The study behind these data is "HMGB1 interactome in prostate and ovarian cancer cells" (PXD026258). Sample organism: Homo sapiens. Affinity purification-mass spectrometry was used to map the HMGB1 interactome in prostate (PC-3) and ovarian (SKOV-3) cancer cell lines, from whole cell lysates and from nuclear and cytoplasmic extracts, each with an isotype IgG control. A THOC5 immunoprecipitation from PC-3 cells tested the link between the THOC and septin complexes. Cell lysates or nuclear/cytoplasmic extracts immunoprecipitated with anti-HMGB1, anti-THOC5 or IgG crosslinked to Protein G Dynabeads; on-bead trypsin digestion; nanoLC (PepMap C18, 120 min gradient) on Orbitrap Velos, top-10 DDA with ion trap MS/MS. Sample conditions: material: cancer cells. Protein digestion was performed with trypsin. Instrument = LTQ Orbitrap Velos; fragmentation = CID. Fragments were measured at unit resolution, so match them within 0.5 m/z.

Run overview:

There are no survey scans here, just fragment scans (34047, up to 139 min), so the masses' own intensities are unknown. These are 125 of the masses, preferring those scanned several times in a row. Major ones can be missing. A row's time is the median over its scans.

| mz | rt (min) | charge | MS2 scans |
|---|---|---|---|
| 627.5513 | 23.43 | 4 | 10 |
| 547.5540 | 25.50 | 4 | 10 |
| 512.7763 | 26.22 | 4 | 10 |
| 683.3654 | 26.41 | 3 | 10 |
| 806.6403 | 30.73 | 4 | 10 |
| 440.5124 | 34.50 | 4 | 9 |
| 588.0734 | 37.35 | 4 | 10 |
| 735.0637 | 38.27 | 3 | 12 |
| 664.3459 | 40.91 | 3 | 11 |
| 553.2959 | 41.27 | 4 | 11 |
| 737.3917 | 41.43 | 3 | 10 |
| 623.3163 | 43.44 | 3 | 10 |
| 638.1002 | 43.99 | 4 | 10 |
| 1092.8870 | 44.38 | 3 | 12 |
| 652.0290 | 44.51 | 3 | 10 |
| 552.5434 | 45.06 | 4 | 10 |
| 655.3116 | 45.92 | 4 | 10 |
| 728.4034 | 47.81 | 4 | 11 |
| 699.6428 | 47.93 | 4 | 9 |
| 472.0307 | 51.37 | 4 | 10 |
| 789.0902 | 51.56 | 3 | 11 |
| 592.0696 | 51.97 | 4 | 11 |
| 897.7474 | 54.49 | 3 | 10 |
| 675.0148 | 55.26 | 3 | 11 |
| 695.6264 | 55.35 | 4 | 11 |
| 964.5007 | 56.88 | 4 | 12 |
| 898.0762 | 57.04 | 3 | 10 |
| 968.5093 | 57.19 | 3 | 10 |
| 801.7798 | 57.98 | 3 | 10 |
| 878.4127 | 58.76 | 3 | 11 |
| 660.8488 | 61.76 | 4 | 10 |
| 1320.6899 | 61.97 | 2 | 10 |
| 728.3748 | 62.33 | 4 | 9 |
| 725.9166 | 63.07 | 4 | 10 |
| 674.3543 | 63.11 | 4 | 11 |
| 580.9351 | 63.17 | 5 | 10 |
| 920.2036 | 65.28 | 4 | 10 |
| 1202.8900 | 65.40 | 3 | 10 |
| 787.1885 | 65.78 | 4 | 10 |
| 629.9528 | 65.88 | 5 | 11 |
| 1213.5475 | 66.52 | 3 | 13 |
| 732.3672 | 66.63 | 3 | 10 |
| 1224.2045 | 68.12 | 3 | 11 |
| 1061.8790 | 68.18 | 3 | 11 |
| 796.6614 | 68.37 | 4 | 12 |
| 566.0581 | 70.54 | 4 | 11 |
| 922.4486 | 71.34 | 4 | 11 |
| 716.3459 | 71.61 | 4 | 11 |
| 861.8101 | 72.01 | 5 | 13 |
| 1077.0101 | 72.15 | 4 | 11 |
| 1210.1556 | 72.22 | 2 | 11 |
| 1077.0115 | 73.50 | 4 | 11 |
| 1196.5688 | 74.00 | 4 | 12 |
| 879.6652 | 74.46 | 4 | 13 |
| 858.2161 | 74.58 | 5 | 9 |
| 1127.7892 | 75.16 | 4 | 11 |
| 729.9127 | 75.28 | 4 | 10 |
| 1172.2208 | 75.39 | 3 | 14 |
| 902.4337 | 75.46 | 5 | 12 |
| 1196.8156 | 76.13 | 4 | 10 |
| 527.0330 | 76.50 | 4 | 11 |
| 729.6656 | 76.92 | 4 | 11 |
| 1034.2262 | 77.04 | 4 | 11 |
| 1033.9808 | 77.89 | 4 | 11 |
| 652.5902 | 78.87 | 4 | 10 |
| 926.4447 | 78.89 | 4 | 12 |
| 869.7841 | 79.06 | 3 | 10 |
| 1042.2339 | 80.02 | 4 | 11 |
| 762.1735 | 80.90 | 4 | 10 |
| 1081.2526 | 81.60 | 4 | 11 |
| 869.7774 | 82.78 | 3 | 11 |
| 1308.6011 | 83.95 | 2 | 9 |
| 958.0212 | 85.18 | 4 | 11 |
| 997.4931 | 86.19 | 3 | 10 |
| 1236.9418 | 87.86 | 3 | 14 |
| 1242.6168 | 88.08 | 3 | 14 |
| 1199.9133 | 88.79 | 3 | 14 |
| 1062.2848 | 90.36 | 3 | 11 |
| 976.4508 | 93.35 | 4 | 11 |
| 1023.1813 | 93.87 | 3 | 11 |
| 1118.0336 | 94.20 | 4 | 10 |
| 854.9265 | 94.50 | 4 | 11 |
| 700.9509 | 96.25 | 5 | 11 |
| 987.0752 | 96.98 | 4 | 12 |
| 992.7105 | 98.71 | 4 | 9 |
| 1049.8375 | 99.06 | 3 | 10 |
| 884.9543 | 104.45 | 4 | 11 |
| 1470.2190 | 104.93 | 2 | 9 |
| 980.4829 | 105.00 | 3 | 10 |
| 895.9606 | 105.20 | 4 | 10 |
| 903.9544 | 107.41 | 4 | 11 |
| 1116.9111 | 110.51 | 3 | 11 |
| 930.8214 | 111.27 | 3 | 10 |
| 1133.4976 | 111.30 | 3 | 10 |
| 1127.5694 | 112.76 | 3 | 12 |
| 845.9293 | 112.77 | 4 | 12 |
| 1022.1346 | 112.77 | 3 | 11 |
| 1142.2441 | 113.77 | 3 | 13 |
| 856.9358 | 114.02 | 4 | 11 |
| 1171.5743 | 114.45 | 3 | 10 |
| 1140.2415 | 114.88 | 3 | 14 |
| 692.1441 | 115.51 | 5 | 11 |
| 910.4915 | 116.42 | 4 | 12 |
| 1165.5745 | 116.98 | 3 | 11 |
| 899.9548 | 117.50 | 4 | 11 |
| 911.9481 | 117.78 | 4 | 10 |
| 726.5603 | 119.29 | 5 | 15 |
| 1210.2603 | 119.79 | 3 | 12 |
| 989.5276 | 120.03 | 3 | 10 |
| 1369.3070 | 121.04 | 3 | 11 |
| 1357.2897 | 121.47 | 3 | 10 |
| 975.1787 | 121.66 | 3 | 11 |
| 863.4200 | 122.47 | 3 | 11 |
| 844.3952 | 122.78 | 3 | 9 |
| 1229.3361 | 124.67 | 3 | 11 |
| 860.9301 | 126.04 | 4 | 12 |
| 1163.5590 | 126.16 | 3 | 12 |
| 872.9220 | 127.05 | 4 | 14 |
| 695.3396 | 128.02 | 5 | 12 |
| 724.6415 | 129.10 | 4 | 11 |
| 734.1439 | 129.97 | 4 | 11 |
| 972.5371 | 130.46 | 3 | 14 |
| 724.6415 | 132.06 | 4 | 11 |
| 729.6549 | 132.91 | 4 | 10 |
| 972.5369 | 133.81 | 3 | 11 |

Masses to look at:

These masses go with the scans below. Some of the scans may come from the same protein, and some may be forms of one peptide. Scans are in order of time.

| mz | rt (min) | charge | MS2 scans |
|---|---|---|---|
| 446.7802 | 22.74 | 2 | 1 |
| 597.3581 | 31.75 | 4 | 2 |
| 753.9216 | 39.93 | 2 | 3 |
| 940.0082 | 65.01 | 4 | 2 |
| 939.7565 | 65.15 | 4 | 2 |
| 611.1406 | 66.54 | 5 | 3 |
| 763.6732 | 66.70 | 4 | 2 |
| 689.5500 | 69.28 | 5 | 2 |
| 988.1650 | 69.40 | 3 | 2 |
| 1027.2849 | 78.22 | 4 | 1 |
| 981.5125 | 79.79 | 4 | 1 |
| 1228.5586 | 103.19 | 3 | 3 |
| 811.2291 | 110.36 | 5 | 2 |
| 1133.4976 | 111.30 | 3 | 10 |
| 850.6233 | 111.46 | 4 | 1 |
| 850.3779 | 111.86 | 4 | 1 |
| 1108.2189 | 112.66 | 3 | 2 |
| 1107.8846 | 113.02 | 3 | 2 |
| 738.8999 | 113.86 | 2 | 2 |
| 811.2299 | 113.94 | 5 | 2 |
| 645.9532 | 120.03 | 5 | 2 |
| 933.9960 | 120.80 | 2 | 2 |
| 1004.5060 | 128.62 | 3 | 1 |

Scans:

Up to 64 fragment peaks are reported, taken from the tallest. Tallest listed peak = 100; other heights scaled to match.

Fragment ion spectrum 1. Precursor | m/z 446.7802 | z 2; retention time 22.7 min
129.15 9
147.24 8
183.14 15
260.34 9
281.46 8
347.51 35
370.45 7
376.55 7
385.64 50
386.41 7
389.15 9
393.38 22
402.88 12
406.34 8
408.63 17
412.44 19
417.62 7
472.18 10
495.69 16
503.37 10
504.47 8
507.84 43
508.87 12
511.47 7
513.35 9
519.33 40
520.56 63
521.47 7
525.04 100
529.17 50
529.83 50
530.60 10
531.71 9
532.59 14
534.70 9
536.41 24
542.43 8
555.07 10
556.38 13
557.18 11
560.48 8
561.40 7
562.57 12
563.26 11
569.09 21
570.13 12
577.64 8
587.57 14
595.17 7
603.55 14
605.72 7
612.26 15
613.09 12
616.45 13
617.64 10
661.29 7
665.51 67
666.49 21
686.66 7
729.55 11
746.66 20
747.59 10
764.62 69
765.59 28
Best hit: KVEYLLK (very likely)
Protein: Chromobox protein homolog 1 (CBX1, P83916)
Identified fragments: {"y6": 764.62, "y5": 665.51, "b4": 520.56, "y6 isotope": 765.59, "y4": 536.41, "y5 isotope": 666.49, "b6": 746.66, "b5-NH3": 616.45, "b6-NH3": 729.55, "b4-NH3": 503.37, "b6 isotope": 747.59, "y2": 260.34, "y1-H2O": 129.15, "y1": 147.24, "b4 isotope": 521.47}

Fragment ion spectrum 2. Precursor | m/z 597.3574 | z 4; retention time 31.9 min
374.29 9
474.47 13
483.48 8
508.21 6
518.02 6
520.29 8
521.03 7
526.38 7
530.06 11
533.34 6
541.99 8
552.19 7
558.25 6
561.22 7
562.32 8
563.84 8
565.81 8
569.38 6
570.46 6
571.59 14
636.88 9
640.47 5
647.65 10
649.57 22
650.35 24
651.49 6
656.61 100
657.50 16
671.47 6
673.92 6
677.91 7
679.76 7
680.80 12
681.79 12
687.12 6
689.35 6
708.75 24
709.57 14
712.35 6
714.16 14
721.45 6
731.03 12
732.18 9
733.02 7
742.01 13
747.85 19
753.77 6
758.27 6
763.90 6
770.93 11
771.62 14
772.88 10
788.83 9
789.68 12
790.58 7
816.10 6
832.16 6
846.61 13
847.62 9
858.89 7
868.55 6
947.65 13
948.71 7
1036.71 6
Best hit: PVTRPVPVTKPVTVSRPMPVTK (near certain)
Protein: Zinc finger protein 512B (ZNF512B, Q96KM6)
Identified fragments: {"y12++": 656.61, "b6": 650.35, "b20+++": 714.16, "b8": 846.61, "b9": 947.65, "b9++": 474.47, "y20+++": 731.03, "y14++ or b15-H2O++": 770.93, "y12-H2O++": 647.65, "b8 isotope": 847.62, "b12++": 636.88, "b7++": 374.29, "b9 isotope": 948.71, "b13++": 687.12, "b6 isotope": 651.49}

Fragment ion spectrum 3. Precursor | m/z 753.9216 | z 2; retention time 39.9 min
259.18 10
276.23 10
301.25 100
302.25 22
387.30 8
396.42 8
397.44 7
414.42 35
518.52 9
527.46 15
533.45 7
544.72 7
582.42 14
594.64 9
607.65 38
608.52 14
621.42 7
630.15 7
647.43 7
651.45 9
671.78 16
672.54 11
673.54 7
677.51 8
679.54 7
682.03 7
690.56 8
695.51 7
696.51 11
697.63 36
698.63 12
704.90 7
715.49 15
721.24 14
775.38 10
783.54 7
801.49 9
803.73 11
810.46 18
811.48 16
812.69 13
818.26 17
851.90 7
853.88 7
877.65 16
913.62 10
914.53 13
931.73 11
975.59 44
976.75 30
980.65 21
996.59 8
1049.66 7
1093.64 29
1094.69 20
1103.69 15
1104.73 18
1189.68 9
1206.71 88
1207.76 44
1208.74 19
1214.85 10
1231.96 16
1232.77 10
Best hit: FQQKYDGIILPGK (near certain)
Protein: Large ribosomal subunit protein uL5 (RPL11, P62913)
Identified fragments: {"y3": 301.25, "b10": 1206.71, "b10 isotope": 1207.76, "y9": 975.59, "y11-H2O++": 607.65, "y7": 697.63, "y4": 414.42, "y9 isotope": 976.75, "b9": 1093.64, "b8": 980.65, "b9 isotope": 1094.69, "b6": 810.46, "y5": 527.46, "y10": 1103.69, "y7 isotope": 698.63, "b2": 276.23, "b2-NH3": 259.18, "b10-NH3": 1189.68, "b5-H2O": 677.51, "y4-H2O": 396.42, "b3-NH3": 387.30, "y7-H2O": 679.54, "b5": 695.51}

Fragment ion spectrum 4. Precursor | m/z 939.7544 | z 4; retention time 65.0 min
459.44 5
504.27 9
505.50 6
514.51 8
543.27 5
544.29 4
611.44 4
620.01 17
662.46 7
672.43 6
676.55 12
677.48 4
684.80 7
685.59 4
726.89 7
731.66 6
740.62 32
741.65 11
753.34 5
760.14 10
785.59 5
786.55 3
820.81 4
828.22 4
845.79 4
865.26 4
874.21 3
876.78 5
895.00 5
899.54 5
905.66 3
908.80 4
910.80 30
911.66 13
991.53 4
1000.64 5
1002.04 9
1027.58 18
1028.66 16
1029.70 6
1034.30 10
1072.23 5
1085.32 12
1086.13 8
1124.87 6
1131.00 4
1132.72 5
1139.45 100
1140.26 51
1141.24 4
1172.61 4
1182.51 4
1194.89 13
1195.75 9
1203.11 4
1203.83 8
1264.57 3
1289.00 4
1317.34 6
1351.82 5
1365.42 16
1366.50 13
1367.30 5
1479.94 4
Best hit: RPLHPALNQPGGLQPLSFQNPVYHLNNPIPAMPK (near certain)
Protein: Ras GTPase-activating protein nGAP (RASAL2, Q9UJF2)
Identified fragments: {"y20++": 1139.45, "b14++": 740.62, "y25+++": 910.80, "b9": 1027.58, "b12++": 620.01, "y25++": 1365.42, "y30+++": 1085.32, "b13++": 676.55, "y18++ or b28+++": 1034.30, "y20+++": 760.14, "b27+++": 1002.04, "b4": 504.27, "b9++": 514.51, "b6": 672.43, "b8": 899.54, "b7": 785.59, "y5": 543.27, "b13": 1351.82, "y7": 753.34, "b14": 1479.94, "y21++": 1203.11}

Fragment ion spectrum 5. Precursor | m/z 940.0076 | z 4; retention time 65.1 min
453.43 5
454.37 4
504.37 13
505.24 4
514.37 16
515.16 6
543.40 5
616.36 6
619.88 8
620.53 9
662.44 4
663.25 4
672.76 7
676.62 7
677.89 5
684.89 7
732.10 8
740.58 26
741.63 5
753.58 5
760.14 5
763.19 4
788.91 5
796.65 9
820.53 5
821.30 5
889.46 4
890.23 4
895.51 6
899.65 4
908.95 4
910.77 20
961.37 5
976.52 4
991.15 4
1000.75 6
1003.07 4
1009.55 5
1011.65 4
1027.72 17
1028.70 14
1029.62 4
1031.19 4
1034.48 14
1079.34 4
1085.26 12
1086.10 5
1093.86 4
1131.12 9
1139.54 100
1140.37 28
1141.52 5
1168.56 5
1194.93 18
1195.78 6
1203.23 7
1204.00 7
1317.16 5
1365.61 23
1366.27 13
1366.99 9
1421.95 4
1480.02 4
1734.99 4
Best hit: RPLHPALNQPGGLQPLSFQNPVYHLNNPIPAMPK via the M+1 peak (toss-up); alternatively RPLHPALNQPGGLQPLSFQNPVYHLN(deam)NPIPAMPK (long shot); alternatively RPLHPALNQPGGLQPLSFQNPVYHLNN(deam)PIPAMPK (long shot); alternatively RPLHPALNQPGGLQPLSFQN(deam)PVYHLNNPIPAMPK (long shot)
Protein: Ras GTPase-activating protein nGAP (RASAL2, Q9UJF2), if the peptide is right
Identified fragments for the leading candidate: {"y20++": 1139.54, "b14++": 740.58, "y25++": 1365.61, "y25+++": 910.77, "b9": 1027.72, "b9++": 514.37, "y18++ or b28+++": 1034.48, "b9 isotope": 1028.70, "b4": 504.37, "y30+++": 1085.26, "b12++": 619.88, "b13++": 676.62, "y21++": 1203.23, "y7": 753.58, "y5": 543.40, "b8": 899.65, "b14": 1480.02, "b4 isotope": 505.24}

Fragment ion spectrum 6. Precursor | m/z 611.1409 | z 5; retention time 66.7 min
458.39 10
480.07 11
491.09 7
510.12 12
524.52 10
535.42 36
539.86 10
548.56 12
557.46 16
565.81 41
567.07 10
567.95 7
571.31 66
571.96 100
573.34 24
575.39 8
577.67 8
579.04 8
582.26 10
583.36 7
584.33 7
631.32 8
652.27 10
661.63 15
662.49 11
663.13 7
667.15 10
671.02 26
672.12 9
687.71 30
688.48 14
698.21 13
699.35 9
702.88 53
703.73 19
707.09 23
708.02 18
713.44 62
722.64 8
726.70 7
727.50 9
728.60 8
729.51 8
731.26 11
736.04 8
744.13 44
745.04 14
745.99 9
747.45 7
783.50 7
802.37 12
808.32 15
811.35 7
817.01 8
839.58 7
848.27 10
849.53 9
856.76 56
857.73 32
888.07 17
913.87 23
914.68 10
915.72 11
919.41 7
Best hit: LNYTRPGLPTLNPQLLEAWKNEVKEK (near certain)
Protein: Zinc finger protein 512B (ZNF512B, Q96KM6)
Identified fragments: {"y14+++": 571.31, "y18+++": 713.44, "y14++": 856.76, "y12++": 744.13, "b12++": 671.02, "b7 or y21+++": 802.37, "b8++": 458.39, "b14++": 783.50}

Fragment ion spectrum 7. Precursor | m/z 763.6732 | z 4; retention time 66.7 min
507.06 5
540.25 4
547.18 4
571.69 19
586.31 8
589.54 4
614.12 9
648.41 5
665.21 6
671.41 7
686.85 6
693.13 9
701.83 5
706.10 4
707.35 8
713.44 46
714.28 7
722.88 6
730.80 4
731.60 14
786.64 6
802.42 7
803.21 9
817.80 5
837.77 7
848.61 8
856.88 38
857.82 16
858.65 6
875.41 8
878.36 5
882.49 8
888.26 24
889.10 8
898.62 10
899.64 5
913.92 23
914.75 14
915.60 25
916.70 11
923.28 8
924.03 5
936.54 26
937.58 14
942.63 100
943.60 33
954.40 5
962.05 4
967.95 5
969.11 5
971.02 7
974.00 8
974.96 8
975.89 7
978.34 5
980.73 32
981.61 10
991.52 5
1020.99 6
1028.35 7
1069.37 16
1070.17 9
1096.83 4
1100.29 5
Same neutral mass as scan 6, in a different charge state and at about the same time. Recurring here: that scan's y14++, y14+++ and y18+++.
Best hit: LNYTRPGLPTLNPQLLEAWKNEVKEK (likely)
Protein: Zinc finger protein 512B (ZNF512B, Q96KM6), if the peptide is right
Identified fragments: {"y24+++": 942.63, "y18+++": 713.44, "y14++": 856.88, "b8": 915.60, "y15++": 913.92, "y14+++": 571.69, "y18++": 1069.37, "b8 isotope": 916.70, "b11++": 614.12, "b7": 802.42, "b5": 648.41}

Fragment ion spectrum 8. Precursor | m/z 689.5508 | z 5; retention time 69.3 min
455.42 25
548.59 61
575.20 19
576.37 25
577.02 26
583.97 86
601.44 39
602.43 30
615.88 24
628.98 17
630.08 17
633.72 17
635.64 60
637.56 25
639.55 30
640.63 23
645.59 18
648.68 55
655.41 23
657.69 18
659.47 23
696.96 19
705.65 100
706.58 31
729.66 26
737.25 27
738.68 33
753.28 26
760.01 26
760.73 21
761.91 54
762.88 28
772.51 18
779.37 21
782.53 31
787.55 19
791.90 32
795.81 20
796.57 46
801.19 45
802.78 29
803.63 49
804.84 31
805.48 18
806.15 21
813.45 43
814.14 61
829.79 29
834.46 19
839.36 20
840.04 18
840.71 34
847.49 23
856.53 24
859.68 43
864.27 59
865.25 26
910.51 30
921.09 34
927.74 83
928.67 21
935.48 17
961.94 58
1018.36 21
Best hit: MNPPKFSKVEDMAELTCLNEASVLHNLKER (very likely)
Protein: Myosin-9 (MYH9, P35579)
Identified fragments: {"y15++": 864.27, "b17++": 961.94, "y6": 796.57, "b15++": 859.68, "b11++": 637.56, "y7++": 455.42, "y5": 659.47, "b18++": 1018.36, "y6-NH3": 779.37}

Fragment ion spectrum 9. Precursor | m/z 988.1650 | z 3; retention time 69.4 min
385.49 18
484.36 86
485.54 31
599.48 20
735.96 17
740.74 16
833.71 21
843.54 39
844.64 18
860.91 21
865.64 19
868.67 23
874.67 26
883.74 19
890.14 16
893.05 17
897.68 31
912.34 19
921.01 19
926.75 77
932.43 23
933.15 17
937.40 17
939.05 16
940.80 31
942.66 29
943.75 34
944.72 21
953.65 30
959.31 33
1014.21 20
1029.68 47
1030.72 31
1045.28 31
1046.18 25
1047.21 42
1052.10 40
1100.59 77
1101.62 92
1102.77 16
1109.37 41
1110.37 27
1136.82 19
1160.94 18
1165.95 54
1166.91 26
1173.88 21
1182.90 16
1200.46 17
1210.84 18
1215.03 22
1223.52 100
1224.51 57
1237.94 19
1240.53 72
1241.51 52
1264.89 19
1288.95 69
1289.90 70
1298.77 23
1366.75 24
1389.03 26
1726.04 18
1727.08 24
Best hit: SVSLMDLQDTHAAQVEHASVMLDVPIR (near certain)
Protein: Ras GTPase-activating protein nGAP (RASAL2, Q9UJF2)
Identified fragments: {"y22++": 1223.52, "y4": 484.36, "y10": 1100.59, "b23++": 1240.53, "b24++": 1289.90, "y23++": 1288.95, "y21++": 1165.95, "y9": 1029.68, "y20++": 1109.37, "y7": 843.54, "y26+++": 959.31, "y9 isotope": 1030.72, "y4 isotope": 485.54, "y19++": 1045.28, "y8": 942.66, "b8": 874.67, "y25++": 1389.03, "y12": 1366.75, "b12": 1298.77, "b17++": 932.43, "y16++": 868.67, "b22-H2O++": 1173.88, "y5": 599.48, "y11": 1237.94, "y7 isotope": 844.64, "y3": 385.49, "b16": 1726.04, "y17++": 937.40, "b22++": 1182.90}

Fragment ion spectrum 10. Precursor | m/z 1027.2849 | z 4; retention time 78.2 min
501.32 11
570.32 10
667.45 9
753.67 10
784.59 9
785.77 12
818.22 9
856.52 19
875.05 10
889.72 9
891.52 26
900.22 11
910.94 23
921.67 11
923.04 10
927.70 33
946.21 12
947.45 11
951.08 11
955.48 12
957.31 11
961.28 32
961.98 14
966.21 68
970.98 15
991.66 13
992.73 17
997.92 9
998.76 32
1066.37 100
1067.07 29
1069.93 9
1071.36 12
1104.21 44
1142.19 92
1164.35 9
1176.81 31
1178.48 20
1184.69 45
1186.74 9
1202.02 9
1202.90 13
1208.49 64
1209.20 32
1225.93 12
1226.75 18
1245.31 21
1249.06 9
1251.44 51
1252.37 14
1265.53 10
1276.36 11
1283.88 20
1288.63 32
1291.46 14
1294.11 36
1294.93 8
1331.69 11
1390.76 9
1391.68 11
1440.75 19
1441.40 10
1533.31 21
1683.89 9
Best hit: ILQEAQNLMALTNVDTPLKGGLNTPLHESDFSGVTPQR via the M+1 peak (likely); alternatively ILQEAQNLMALTNVDTPLKGGLN(deam)TPLHESDFSGVTPQR (long shot)
Protein: Cell division cycle 5-like protein (CDC5L, Q99459), if the peptide is right
Identified fragments for the leading candidate: {"y30+++ or b30-H2O+++": 1066.37, "y35+++": 1251.44, "y33+++": 1184.69, "y36+++": 1294.11, "y27+++": 961.28, "b23-H2O++": 1209.20, "y28+++": 998.76, "y8": 891.52, "y24++": 1283.88, "y24+++": 856.52, "b13 or y27++": 1440.75, "y4": 501.32, "y37+++": 1331.69}

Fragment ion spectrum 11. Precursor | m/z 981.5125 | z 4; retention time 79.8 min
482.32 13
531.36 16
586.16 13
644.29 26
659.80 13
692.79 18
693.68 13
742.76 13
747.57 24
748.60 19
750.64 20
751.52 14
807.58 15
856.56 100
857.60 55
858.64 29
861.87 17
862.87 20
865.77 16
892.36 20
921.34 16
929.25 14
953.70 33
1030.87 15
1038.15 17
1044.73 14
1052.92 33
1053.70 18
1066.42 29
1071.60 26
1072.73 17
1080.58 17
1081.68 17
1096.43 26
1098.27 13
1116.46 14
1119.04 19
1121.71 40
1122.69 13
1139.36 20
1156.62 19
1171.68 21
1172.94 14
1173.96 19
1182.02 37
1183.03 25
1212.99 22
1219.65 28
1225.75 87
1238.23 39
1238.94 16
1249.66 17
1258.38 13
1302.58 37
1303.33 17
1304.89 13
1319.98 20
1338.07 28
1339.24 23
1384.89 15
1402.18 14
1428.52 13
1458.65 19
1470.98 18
Best hit: LHEEEIQELQAQIQEQHVQIDVDVSKPDLTAALR (near certain)
Protein: Vimentin (VIM, P08670)
Identified fragments: {"y8": 856.56, "y8 isotope": 857.60, "b9": 1121.71, "y22++": 1238.23, "y21++ or y31+++": 1182.02, "y23++ or b11-H2O": 1302.58, "y19++": 1052.92, "y24++": 1338.07, "y6": 644.29, "y10": 1071.60, "b20++ or b32+++": 1212.99, "b22++": 1319.98, "y24+++": 892.36, "y14++": 750.64, "y26++": 1458.65, "y10 isotope": 1072.73, "b10": 1249.66, "y5": 531.36, "y13": 1384.89, "y25++": 1402.18, "y11++": 586.16, "b9 isotope": 1122.69}

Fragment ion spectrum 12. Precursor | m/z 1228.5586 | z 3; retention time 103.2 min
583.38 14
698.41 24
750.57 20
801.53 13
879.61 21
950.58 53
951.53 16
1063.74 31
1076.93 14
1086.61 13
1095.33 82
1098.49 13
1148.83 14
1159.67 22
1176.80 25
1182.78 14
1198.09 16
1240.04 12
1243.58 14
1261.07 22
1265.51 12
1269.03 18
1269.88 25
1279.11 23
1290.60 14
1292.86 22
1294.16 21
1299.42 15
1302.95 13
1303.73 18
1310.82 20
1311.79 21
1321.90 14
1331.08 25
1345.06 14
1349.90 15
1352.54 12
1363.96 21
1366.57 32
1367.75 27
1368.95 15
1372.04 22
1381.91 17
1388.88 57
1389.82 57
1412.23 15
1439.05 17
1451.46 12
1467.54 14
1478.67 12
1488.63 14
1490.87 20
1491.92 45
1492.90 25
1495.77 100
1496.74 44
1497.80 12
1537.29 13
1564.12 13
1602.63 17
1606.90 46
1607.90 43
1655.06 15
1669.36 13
Best hit: WKGFSDEDNTWEPEENLDCPDLIAEFLQSQK (very likely)
Protein: Chromobox protein homolog 1 (CBX1, P83916)
Identified fragments: {"b12": 1495.77, "y19++": 1095.33, "y12": 1388.88, "y12 isotope": 1389.82, "y8": 950.58, "y14": 1606.90, "y13": 1491.92, "b12 isotope": 1496.74, "y14 isotope": 1607.90, "b11": 1366.57, "y9": 1063.74, "y13 isotope": 1492.90, "y10": 1176.80, "y20++ or y10-NH3": 1159.67, "y7": 879.61, "y6": 750.57, "y8 isotope": 951.53, "b19++": 1148.83, "b12-NH3": 1478.67}

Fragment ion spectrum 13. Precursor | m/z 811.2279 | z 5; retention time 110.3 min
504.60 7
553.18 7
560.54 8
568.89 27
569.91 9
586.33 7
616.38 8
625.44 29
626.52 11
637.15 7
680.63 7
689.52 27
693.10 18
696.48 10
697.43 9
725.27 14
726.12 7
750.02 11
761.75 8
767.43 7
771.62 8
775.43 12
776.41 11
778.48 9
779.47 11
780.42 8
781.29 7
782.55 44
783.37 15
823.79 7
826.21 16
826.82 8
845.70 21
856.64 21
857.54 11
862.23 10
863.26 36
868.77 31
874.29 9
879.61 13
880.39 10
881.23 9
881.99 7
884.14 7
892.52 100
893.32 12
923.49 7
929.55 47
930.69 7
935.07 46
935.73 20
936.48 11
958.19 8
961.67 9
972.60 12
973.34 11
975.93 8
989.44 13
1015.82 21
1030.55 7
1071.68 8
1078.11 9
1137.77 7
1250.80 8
Best hit: KLHEEEIQELQAQIQEQHVQ(deam)IDVDVSKPDLTAALR (long shot); alternatively KLHEEEIQELQ(deam)AQIQEQHVQIDVDVSKPDLTAALR (long shot); alternatively KLHEEEIQELQAQ(deam)IQEQHVQIDVDVSKPDLTAALR (long shot); alternatively KLHEEEIQELQAQIQEQ(deam)HVQIDVDVSKPDLTAALR (long shot)
Too few site-determining ions to place the modification firmly.
Protein: Vimentin (VIM, P08670), if the peptide is right
Identified fragments for the leading candidate: {"y24+++": 892.52, "y25+++": 935.07, "y23+++": 868.77, "b10++": 625.44, "b9++": 568.89, "b11++": 689.52, "b14++": 845.70, "y8": 856.64, "y13++": 693.10, "y22+++": 826.21, "b7": 879.61, "y18++ or b8-H2O": 989.44, "y8 isotope": 857.54, "b24+++": 961.67, "y10": 1071.68, "b5": 637.15}

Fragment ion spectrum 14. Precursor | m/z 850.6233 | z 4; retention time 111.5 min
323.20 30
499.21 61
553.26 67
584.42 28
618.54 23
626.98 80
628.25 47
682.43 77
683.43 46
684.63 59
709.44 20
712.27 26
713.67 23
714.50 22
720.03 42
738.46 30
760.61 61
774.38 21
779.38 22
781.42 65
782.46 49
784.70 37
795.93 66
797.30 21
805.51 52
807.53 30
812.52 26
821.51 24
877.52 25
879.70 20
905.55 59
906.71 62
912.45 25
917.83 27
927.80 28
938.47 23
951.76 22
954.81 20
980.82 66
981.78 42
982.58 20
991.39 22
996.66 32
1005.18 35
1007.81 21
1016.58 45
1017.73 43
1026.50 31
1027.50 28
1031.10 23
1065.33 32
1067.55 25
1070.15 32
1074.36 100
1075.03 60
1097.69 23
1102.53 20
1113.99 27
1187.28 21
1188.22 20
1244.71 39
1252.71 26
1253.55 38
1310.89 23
Best hit: EHMPTLEEFFEEAIEQADPEN(deam)MVENEYK (likely); alternatively EHMPTLEEFFEEAIEQ(deam)ADPENMVENEYK (long shot)
Too few site-determining ions to place the modification firmly.
Protein: THO complex subunit 1 (THOC1, Q96FV9)
Identified fragments for the leading candidate: {"b18++": 1074.36, "y5": 682.43, "y4": 553.26, "b13++": 795.93, "b16++": 980.82, "y6": 781.42, "b12++": 760.61, "y15++": 905.55, "b17++": 1016.58, "b21++": 1244.71, "y10": 1253.55, "y18++": 1070.15, "y7": 912.45, "b20++": 1187.28, "b6": 709.44}

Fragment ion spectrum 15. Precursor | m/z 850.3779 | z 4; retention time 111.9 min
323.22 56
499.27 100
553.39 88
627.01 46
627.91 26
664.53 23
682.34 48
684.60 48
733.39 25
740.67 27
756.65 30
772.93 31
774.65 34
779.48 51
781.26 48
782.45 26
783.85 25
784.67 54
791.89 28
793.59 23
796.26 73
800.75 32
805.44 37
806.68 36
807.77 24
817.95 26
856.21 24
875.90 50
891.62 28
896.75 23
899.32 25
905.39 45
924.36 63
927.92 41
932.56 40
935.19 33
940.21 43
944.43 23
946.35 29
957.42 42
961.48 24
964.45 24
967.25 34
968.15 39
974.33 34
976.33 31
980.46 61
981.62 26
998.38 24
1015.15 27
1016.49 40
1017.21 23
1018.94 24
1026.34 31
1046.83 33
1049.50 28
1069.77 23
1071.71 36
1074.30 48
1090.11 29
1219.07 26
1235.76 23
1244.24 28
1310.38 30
Best hit: EHMPTLEEFFEEAIEQADPENMVENEYK (near certain)
Protein: THO complex subunit 1 (THOC1, Q96FV9)
Identified fragments: {"y4": 553.39, "y6": 781.26, "b18++": 1074.30, "y5": 682.34, "y15++": 905.39, "y16++": 940.21, "b17++": 1016.49, "b8": 967.25, "y8": 1026.34, "b21++": 1244.24, "y6 isotope": 782.45, "y13++": 783.85, "y18++": 1069.77}

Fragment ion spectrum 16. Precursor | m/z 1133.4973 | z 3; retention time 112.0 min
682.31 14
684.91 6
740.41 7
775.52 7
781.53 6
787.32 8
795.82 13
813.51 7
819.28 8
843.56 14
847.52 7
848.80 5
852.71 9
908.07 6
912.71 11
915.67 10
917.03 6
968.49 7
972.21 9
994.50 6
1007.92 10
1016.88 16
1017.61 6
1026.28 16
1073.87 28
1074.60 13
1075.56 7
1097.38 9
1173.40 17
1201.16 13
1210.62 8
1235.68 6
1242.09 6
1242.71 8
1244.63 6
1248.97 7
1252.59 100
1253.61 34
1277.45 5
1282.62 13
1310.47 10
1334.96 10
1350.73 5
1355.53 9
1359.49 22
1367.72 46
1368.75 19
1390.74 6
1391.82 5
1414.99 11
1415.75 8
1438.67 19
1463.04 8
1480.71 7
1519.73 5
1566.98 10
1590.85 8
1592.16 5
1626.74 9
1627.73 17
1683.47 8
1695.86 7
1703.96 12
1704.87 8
The same neutral mass as scan 15, at another charge and at about the same time. The peaks in common include that scan's b17++, b18++, y5 and y6.
Best hit: EHMPTLEEFFEEAIEQADPENMVENEYK (near certain)
Protein: THO complex subunit 1 (THOC1, Q96FV9)
Identified fragments: {"y10": 1252.59, "y11": 1367.72, "y10 isotope": 1253.61, "b18++": 1073.87, "b23++": 1359.49, "y11 isotope": 1368.75, "y12": 1438.67, "b17++": 1016.88, "b14-H2O++": 843.56, "y5": 682.31, "b13++": 795.82, "b14": 1703.96, "y7": 912.71, "y26++ or y13": 1566.98, "b14++": 852.71, "b16-H2O++": 972.21, "b13": 1590.85, "b14 isotope": 1704.87, "b25++": 1480.71, "y14": 1695.86, "y6": 781.53, "b15-H2O++": 908.07, "b15++": 917.03, "b11": 1390.74, "b11 isotope": 1391.82, "b12": 1519.73}

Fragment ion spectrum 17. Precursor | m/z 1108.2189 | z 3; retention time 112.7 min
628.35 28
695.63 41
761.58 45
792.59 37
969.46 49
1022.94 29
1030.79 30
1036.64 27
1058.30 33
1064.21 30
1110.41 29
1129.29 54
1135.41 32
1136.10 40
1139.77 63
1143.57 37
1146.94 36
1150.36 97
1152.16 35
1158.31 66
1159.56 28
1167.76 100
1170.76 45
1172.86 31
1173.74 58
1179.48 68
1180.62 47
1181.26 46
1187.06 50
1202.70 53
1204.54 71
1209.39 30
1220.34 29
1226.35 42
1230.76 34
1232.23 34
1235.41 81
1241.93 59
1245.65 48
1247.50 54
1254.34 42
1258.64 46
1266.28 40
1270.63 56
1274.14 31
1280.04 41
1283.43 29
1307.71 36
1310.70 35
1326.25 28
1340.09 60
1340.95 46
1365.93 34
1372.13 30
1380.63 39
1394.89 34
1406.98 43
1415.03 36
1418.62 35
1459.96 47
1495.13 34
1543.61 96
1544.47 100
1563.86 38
Best hit: no peptide assigned

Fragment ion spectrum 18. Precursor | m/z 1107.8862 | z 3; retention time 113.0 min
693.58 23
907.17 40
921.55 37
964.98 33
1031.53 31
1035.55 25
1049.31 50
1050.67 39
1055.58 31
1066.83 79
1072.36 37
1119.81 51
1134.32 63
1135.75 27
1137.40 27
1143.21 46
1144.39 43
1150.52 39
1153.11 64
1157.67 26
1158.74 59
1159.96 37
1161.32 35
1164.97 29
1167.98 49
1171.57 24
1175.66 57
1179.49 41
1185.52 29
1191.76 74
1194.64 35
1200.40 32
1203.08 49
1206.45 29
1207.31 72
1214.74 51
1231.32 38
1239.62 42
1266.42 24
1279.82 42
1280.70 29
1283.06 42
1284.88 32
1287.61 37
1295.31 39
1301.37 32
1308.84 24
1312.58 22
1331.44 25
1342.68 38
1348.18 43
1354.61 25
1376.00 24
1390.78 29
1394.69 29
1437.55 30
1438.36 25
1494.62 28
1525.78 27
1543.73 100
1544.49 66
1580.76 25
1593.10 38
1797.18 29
Best hit: HVVLDEVDQMLDMGFADQVEEILSVAYKK (very likely)
Protein: Nucleolar RNA helicase 2 (DDX21, Q9NR30)
Identified fragments: {"y27++": 1543.73, "y10": 1179.49, "y9": 1050.67, "y8": 921.55, "b19++": 1072.36, "y17++": 964.98, "y25++": 1437.55, "b12": 1394.69, "b13": 1525.78, "b9": 1035.55}

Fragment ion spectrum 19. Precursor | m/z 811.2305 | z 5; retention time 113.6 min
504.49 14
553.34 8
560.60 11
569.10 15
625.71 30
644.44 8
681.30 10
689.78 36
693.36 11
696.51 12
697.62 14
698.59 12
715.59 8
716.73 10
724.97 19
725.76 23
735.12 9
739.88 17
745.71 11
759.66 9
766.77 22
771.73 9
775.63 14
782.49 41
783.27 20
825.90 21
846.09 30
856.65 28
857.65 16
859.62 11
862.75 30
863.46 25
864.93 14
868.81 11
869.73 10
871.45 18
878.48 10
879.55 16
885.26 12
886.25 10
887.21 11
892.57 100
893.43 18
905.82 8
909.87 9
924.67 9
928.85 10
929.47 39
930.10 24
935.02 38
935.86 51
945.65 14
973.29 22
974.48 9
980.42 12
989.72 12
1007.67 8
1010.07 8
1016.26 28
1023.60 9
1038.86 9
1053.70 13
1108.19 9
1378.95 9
Best hit: KLHEEEIQ(deam)ELQAQIQEQHVQIDVDVSKPDLTAALR (long shot); alternatively KLHEEEIQELQ(deam)AQIQEQHVQIDVDVSKPDLTAALR (long shot); alternatively KLHEEEIQELQAQIQEQHVQIDVDVSKPDLTAALR via the M+1 peak (long shot); alternatively KLHEEEIQELQAQ(deam)IQEQHVQIDVDVSKPDLTAALR (long shot)
Protein: Vimentin (VIM, P08670), if the peptide is right
Identified fragments for the leading candidate: {"y24+++": 892.57, "y25+++": 935.02, "b11++": 689.78, "b14++": 846.09, "b10++": 625.71, "y8": 856.65, "b12++": 725.76, "y8 isotope": 857.65, "b7": 879.55, "y23+++": 868.81, "b17++": 1038.86, "y7": 759.66, "b11": 1378.95, "y6": 644.44}

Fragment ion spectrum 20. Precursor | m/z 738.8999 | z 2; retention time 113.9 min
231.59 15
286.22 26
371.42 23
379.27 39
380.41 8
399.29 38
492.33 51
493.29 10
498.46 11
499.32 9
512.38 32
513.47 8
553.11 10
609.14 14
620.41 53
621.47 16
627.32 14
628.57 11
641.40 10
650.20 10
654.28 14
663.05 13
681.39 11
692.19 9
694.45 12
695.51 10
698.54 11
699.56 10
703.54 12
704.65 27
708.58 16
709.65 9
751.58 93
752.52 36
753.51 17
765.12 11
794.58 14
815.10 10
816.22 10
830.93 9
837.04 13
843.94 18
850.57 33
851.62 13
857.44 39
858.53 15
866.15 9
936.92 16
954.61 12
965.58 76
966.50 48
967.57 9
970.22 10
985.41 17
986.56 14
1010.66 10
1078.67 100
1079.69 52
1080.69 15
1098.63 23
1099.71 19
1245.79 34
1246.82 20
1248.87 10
Best hit: DLGILDVMQIFGR (near certain)
Protein: Activating signal cointegrator 1 complex subunit 3 (ASCC3, Q8N3C0)
Identified fragments: {"y9": 1078.67, "y6": 751.58, "y8": 965.58, "y5": 620.41, "y9 isotope": 1079.69, "y4": 492.33, "y8 isotope": 966.50, "y3": 379.27, "b8": 857.44, "b4": 399.29, "y6 isotope": 752.52, "b11": 1245.79, "y7": 850.57, "b5": 512.38, "b3": 286.22, "b10": 1098.63, "b11 isotope": 1246.82, "b10 isotope": 1099.71, "y5 isotope": 621.47, "b8 isotope": 858.53, "b6": 627.32, "y7 isotope": 851.62, "y11": 1248.87, "y4 isotope": 493.29, "y3 isotope": 380.41, "b5 isotope": 513.47}

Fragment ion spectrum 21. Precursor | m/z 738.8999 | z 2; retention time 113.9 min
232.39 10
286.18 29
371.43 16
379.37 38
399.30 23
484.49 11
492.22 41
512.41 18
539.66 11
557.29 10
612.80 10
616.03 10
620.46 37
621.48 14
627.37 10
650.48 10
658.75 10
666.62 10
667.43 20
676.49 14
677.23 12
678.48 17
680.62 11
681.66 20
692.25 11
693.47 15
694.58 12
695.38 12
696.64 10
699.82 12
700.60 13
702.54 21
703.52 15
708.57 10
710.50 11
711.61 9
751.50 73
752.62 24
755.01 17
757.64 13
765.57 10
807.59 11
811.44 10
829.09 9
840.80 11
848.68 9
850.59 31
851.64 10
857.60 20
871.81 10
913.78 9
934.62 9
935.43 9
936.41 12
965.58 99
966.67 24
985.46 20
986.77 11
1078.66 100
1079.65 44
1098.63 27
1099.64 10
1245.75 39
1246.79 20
Same precursor as scan 20 and at about the same time. The peaks in common include that scan's b11, y3, y4, y5, y6, y7, y8 and y9.
Best hit: DLGILDVMQIFGR (near certain)
Protein: Activating signal cointegrator 1 complex subunit 3 (ASCC3, Q8N3C0)
Identified fragments: {"y9": 1078.66, "y8": 965.58, "y6": 751.50, "y9 isotope": 1079.65, "y4": 492.22, "b11": 1245.75, "y3": 379.37, "y5": 620.46, "y7": 850.59, "b3": 286.18, "b10": 1098.63, "y6 isotope": 752.62, "y8 isotope": 966.67, "b4": 399.30, "b8": 857.60, "b11 isotope": 1246.79, "y12++": 681.66, "b9": 985.46, "b5": 512.41, "y5 isotope": 621.48, "a5": 484.49, "b7-H2O": 708.57, "b6": 627.37, "b10 isotope": 1099.64, "y7 isotope": 851.64}

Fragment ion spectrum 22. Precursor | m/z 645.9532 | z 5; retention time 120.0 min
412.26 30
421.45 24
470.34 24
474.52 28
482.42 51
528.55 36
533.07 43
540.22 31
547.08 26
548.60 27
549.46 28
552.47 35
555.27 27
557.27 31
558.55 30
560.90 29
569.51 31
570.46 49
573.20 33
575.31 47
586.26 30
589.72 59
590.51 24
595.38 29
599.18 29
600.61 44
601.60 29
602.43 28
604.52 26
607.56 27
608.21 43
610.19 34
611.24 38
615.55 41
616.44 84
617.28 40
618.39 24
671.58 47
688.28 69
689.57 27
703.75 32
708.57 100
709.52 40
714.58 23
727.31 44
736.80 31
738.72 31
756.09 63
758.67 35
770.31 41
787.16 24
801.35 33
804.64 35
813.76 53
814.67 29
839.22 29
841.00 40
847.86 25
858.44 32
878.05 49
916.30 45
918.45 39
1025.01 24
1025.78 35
Best hit: RLPDLIKEVLSMDDEIQKLATELYHQK (near certain)
Protein: Glutamine--fructose-6-phosphate aminotransferase [isomerizing] 1 (GFPT1, Q06210)
Identified fragments: {"b6": 708.57, "y5": 688.28, "b13++": 756.09, "b14++": 813.76, "b4": 482.42, "b15++ or y22+++": 878.05, "y4": 575.31, "y15++": 916.30, "b9++": 533.07, "b6 isotope": 709.52, "y7": 918.45, "y13++": 801.35, "y14++": 858.44, "y3": 412.26, "b5": 595.38, "y17++": 1025.01}

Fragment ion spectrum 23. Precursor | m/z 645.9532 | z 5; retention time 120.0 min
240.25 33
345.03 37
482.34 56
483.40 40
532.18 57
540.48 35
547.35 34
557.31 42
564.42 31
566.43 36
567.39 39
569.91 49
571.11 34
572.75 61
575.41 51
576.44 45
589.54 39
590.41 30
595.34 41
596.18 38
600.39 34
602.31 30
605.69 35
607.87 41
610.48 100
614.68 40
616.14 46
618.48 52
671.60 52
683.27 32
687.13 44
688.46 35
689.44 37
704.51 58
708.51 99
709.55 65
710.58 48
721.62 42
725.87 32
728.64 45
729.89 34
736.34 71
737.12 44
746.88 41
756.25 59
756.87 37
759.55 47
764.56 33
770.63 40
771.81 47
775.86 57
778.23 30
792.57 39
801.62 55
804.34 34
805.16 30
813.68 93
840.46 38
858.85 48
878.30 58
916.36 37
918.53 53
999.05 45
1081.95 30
Same precursor as scan 22 and at about the same time. Recurring here: scan 22's b6, b13++, b14++, y4, y5, y7, y14++ and y15++.
Best hit: RLPDLIKEVLSMDDEIQKLATELYHQK (near certain)
Protein: Glutamine--fructose-6-phosphate aminotransferase [isomerizing] 1 (GFPT1, Q06210)
Identified fragments: {"b6": 708.51, "b14++": 813.68, "b13++": 756.25, "b4": 482.34, "y7": 918.53, "y4": 575.41, "y14++": 858.85, "b5": 595.34, "b10++": 589.54, "y15++": 916.36, "y5": 688.46, "y18++": 1081.95}

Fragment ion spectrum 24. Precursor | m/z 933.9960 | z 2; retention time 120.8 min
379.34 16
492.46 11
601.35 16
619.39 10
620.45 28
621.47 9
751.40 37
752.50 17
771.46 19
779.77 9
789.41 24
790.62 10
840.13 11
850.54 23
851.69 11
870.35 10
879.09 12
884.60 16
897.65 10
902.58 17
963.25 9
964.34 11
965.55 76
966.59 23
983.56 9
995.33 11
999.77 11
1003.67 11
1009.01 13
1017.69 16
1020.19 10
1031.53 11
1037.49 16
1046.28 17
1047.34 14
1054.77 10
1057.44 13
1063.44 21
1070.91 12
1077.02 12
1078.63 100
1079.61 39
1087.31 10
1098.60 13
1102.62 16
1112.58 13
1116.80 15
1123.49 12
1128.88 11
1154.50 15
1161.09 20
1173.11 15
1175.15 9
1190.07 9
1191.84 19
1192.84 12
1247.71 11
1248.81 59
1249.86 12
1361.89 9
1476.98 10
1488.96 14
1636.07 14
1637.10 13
Compared with scan 20, this peptide measures about 390.19 Da heavier. Shared peaks include scan 20's y3, y4, y5, y6, y7, y8, y9 and y11. Moved by the same mass: that scan's b4 to 789.41 (b8 here), b5 to 902.58 (b9 here), b6 to 1017.69 (b10 here), b8 to 1247.71 (b12 here), b10 to 1488.96 (b14 here).
Best hit: GSFVDLGILDVMQIFGR (near certain)
Protein: Activating signal cointegrator 1 complex subunit 3 (ASCC3, Q8N3C0)
Identified fragments: {"y9": 1078.63, "y8": 965.55, "y11": 1248.81, "y9 isotope": 1079.61, "y6": 751.40, "y5": 620.45, "b8": 789.41, "y7": 850.54, "y8 isotope": 966.59, "y10": 1191.84, "b8-H2O": 771.46, "b9": 902.58, "y6 isotope": 752.50, "b6-H2O": 601.35, "b9-H2O": 884.60, "y3": 379.34, "b10": 1017.69, "b11": 1116.80, "b15": 1636.07, "b14": 1488.96, "b15 isotope": 1637.10, "b11-H2O": 1098.60, "y11 isotope": 1249.86, "y10 isotope": 1192.84, "b12": 1247.71, "y4": 492.46, "y7 isotope": 851.69, "y13": 1476.98, "b6": 619.39, "y12": 1361.89, "y5 isotope": 621.47}

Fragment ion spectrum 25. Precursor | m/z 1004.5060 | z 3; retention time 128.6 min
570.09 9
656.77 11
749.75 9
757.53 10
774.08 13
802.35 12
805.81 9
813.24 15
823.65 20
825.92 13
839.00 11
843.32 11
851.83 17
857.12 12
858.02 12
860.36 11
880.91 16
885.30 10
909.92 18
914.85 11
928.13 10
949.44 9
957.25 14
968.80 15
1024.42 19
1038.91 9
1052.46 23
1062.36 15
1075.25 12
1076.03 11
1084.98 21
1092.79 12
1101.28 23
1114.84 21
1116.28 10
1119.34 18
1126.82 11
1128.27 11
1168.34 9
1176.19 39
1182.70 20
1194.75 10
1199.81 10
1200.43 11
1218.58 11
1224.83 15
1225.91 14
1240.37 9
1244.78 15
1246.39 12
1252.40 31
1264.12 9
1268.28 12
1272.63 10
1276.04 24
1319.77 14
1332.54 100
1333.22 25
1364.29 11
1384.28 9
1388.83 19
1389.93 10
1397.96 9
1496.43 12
Best hit: GIIAILDDACMNVGKVTDEMFLEALNSK via the M+1 peak (long shot); alternatively GIIAILDDACMN[+0.9840]VGKVTDEMFLEALNSK (long shot)
Either deamidation, or the instrument picked a heavier isotope.
Protein: Unconventional myosin-Id (MYO1D, O94832), if the peptide is right
Identified fragments for the leading candidate: {"b25++": 1332.54, "y9": 1052.46, "b21++": 1119.34, "y14++": 813.24, "b17++": 858.02, "y25++": 1364.29, "b23++": 1240.37}

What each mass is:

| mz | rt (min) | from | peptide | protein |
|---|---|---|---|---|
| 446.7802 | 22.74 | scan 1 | KVEYLLK | CBX1 |
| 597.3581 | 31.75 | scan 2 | PVTRPVPVTKPVTVSRPMPVTK | ZNF512B |
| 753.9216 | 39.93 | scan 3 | FQQKYDGIILPGK | RPL11 |
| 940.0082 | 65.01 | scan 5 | RPLHPALNQPGGLQPLSFQNPVYHLNNPIPAMPK via the M+1 peak (only a guess) | RASAL2, if the peptide is right |
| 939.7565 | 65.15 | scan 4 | RPLHPALNQPGGLQPLSFQNPVYHLNNPIPAMPK | RASAL2 |
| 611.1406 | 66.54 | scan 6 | LNYTRPGLPTLNPQLLEAWKNEVKEK | ZNF512B |
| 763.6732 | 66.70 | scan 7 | LNYTRPGLPTLNPQLLEAWKNEVKEK (uncertain) | ZNF512B, if the peptide is right |
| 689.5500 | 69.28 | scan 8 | MNPPKFSKVEDMAELTCLNEASVLHNLKER | MYH9 |
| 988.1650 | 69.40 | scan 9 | SVSLMDLQDTHAAQVEHASVMLDVPIR | RASAL2 |
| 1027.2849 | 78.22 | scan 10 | ILQEAQNLMALTNVDTPLKGGLNTPLHESDFSGVTPQR via the M+1 peak (uncertain) | CDC5L, if the peptide is right |
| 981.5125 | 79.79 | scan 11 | LHEEEIQELQAQIQEQHVQIDVDVSKPDLTAALR | VIM |
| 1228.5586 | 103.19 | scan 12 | WKGFSDEDNTWEPEENLDCPDLIAEFLQSQK | CBX1 |
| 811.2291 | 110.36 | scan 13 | KLHEEEIQELQAQIQEQHVQ(deam)IDVDVSKPDLTAALR (only a guess) | VIM, if the peptide is right |
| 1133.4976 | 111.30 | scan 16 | EHMPTLEEFFEEAIEQADPENMVENEYK | THOC1 |
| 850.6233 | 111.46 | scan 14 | EHMPTLEEFFEEAIEQADPEN(deam)MVENEYK (site uncertain) | THOC1 |
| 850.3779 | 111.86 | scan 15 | EHMPTLEEFFEEAIEQADPENMVENEYK | THOC1 |
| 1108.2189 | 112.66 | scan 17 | unassigned | - |
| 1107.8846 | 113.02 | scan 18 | HVVLDEVDQMLDMGFADQVEEILSVAYKK | DDX21 |
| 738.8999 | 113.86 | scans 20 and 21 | DLGILDVMQIFGR | ASCC3 |
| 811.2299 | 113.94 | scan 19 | KLHEEEIQ(deam)ELQAQIQEQHVQIDVDVSKPDLTAALR (only a guess) | VIM, if the peptide is right |
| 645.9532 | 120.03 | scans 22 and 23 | RLPDLIKEVLSMDDEIQKLATELYHQK | GFPT1 |
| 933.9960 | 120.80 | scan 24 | GSFVDLGILDVMQIFGR | ASCC3 |
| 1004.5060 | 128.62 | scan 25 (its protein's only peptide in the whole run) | GIIAILDDACMNVGKVTDEMFLEALNSK via the M+1 peak (only a guess) | MYO1D, if the peptide is right (rests on one peptide) |

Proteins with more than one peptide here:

- Scans 1 and 12: 2 peptides of Chromobox protein homolog 1 (CBX1, P83916). These scans cover residues 35-72 of its 185 residues.
- Scans 2 and 6: 2 peptides of Zinc finger protein 512B (ZNF512B, Q96KM6). These scans cover residues 229-250 and 722-747 of its 892 residues. Scan 7 may belong here too.
- Scans 4 and 9: 2 peptides of Ras GTPase-activating protein nGAP (RASAL2, Q9UJF2). These scans cover residues 706-732 and 764-797 of its 1139 residues. Scan 5 may belong here too.
- Scans 20, 21 and 24: 2 peptides of Activating signal cointegrator 1 complex subunit 3 (ASCC3, Q8N3C0). These scans cover residues 836-852 of its 2202 residues.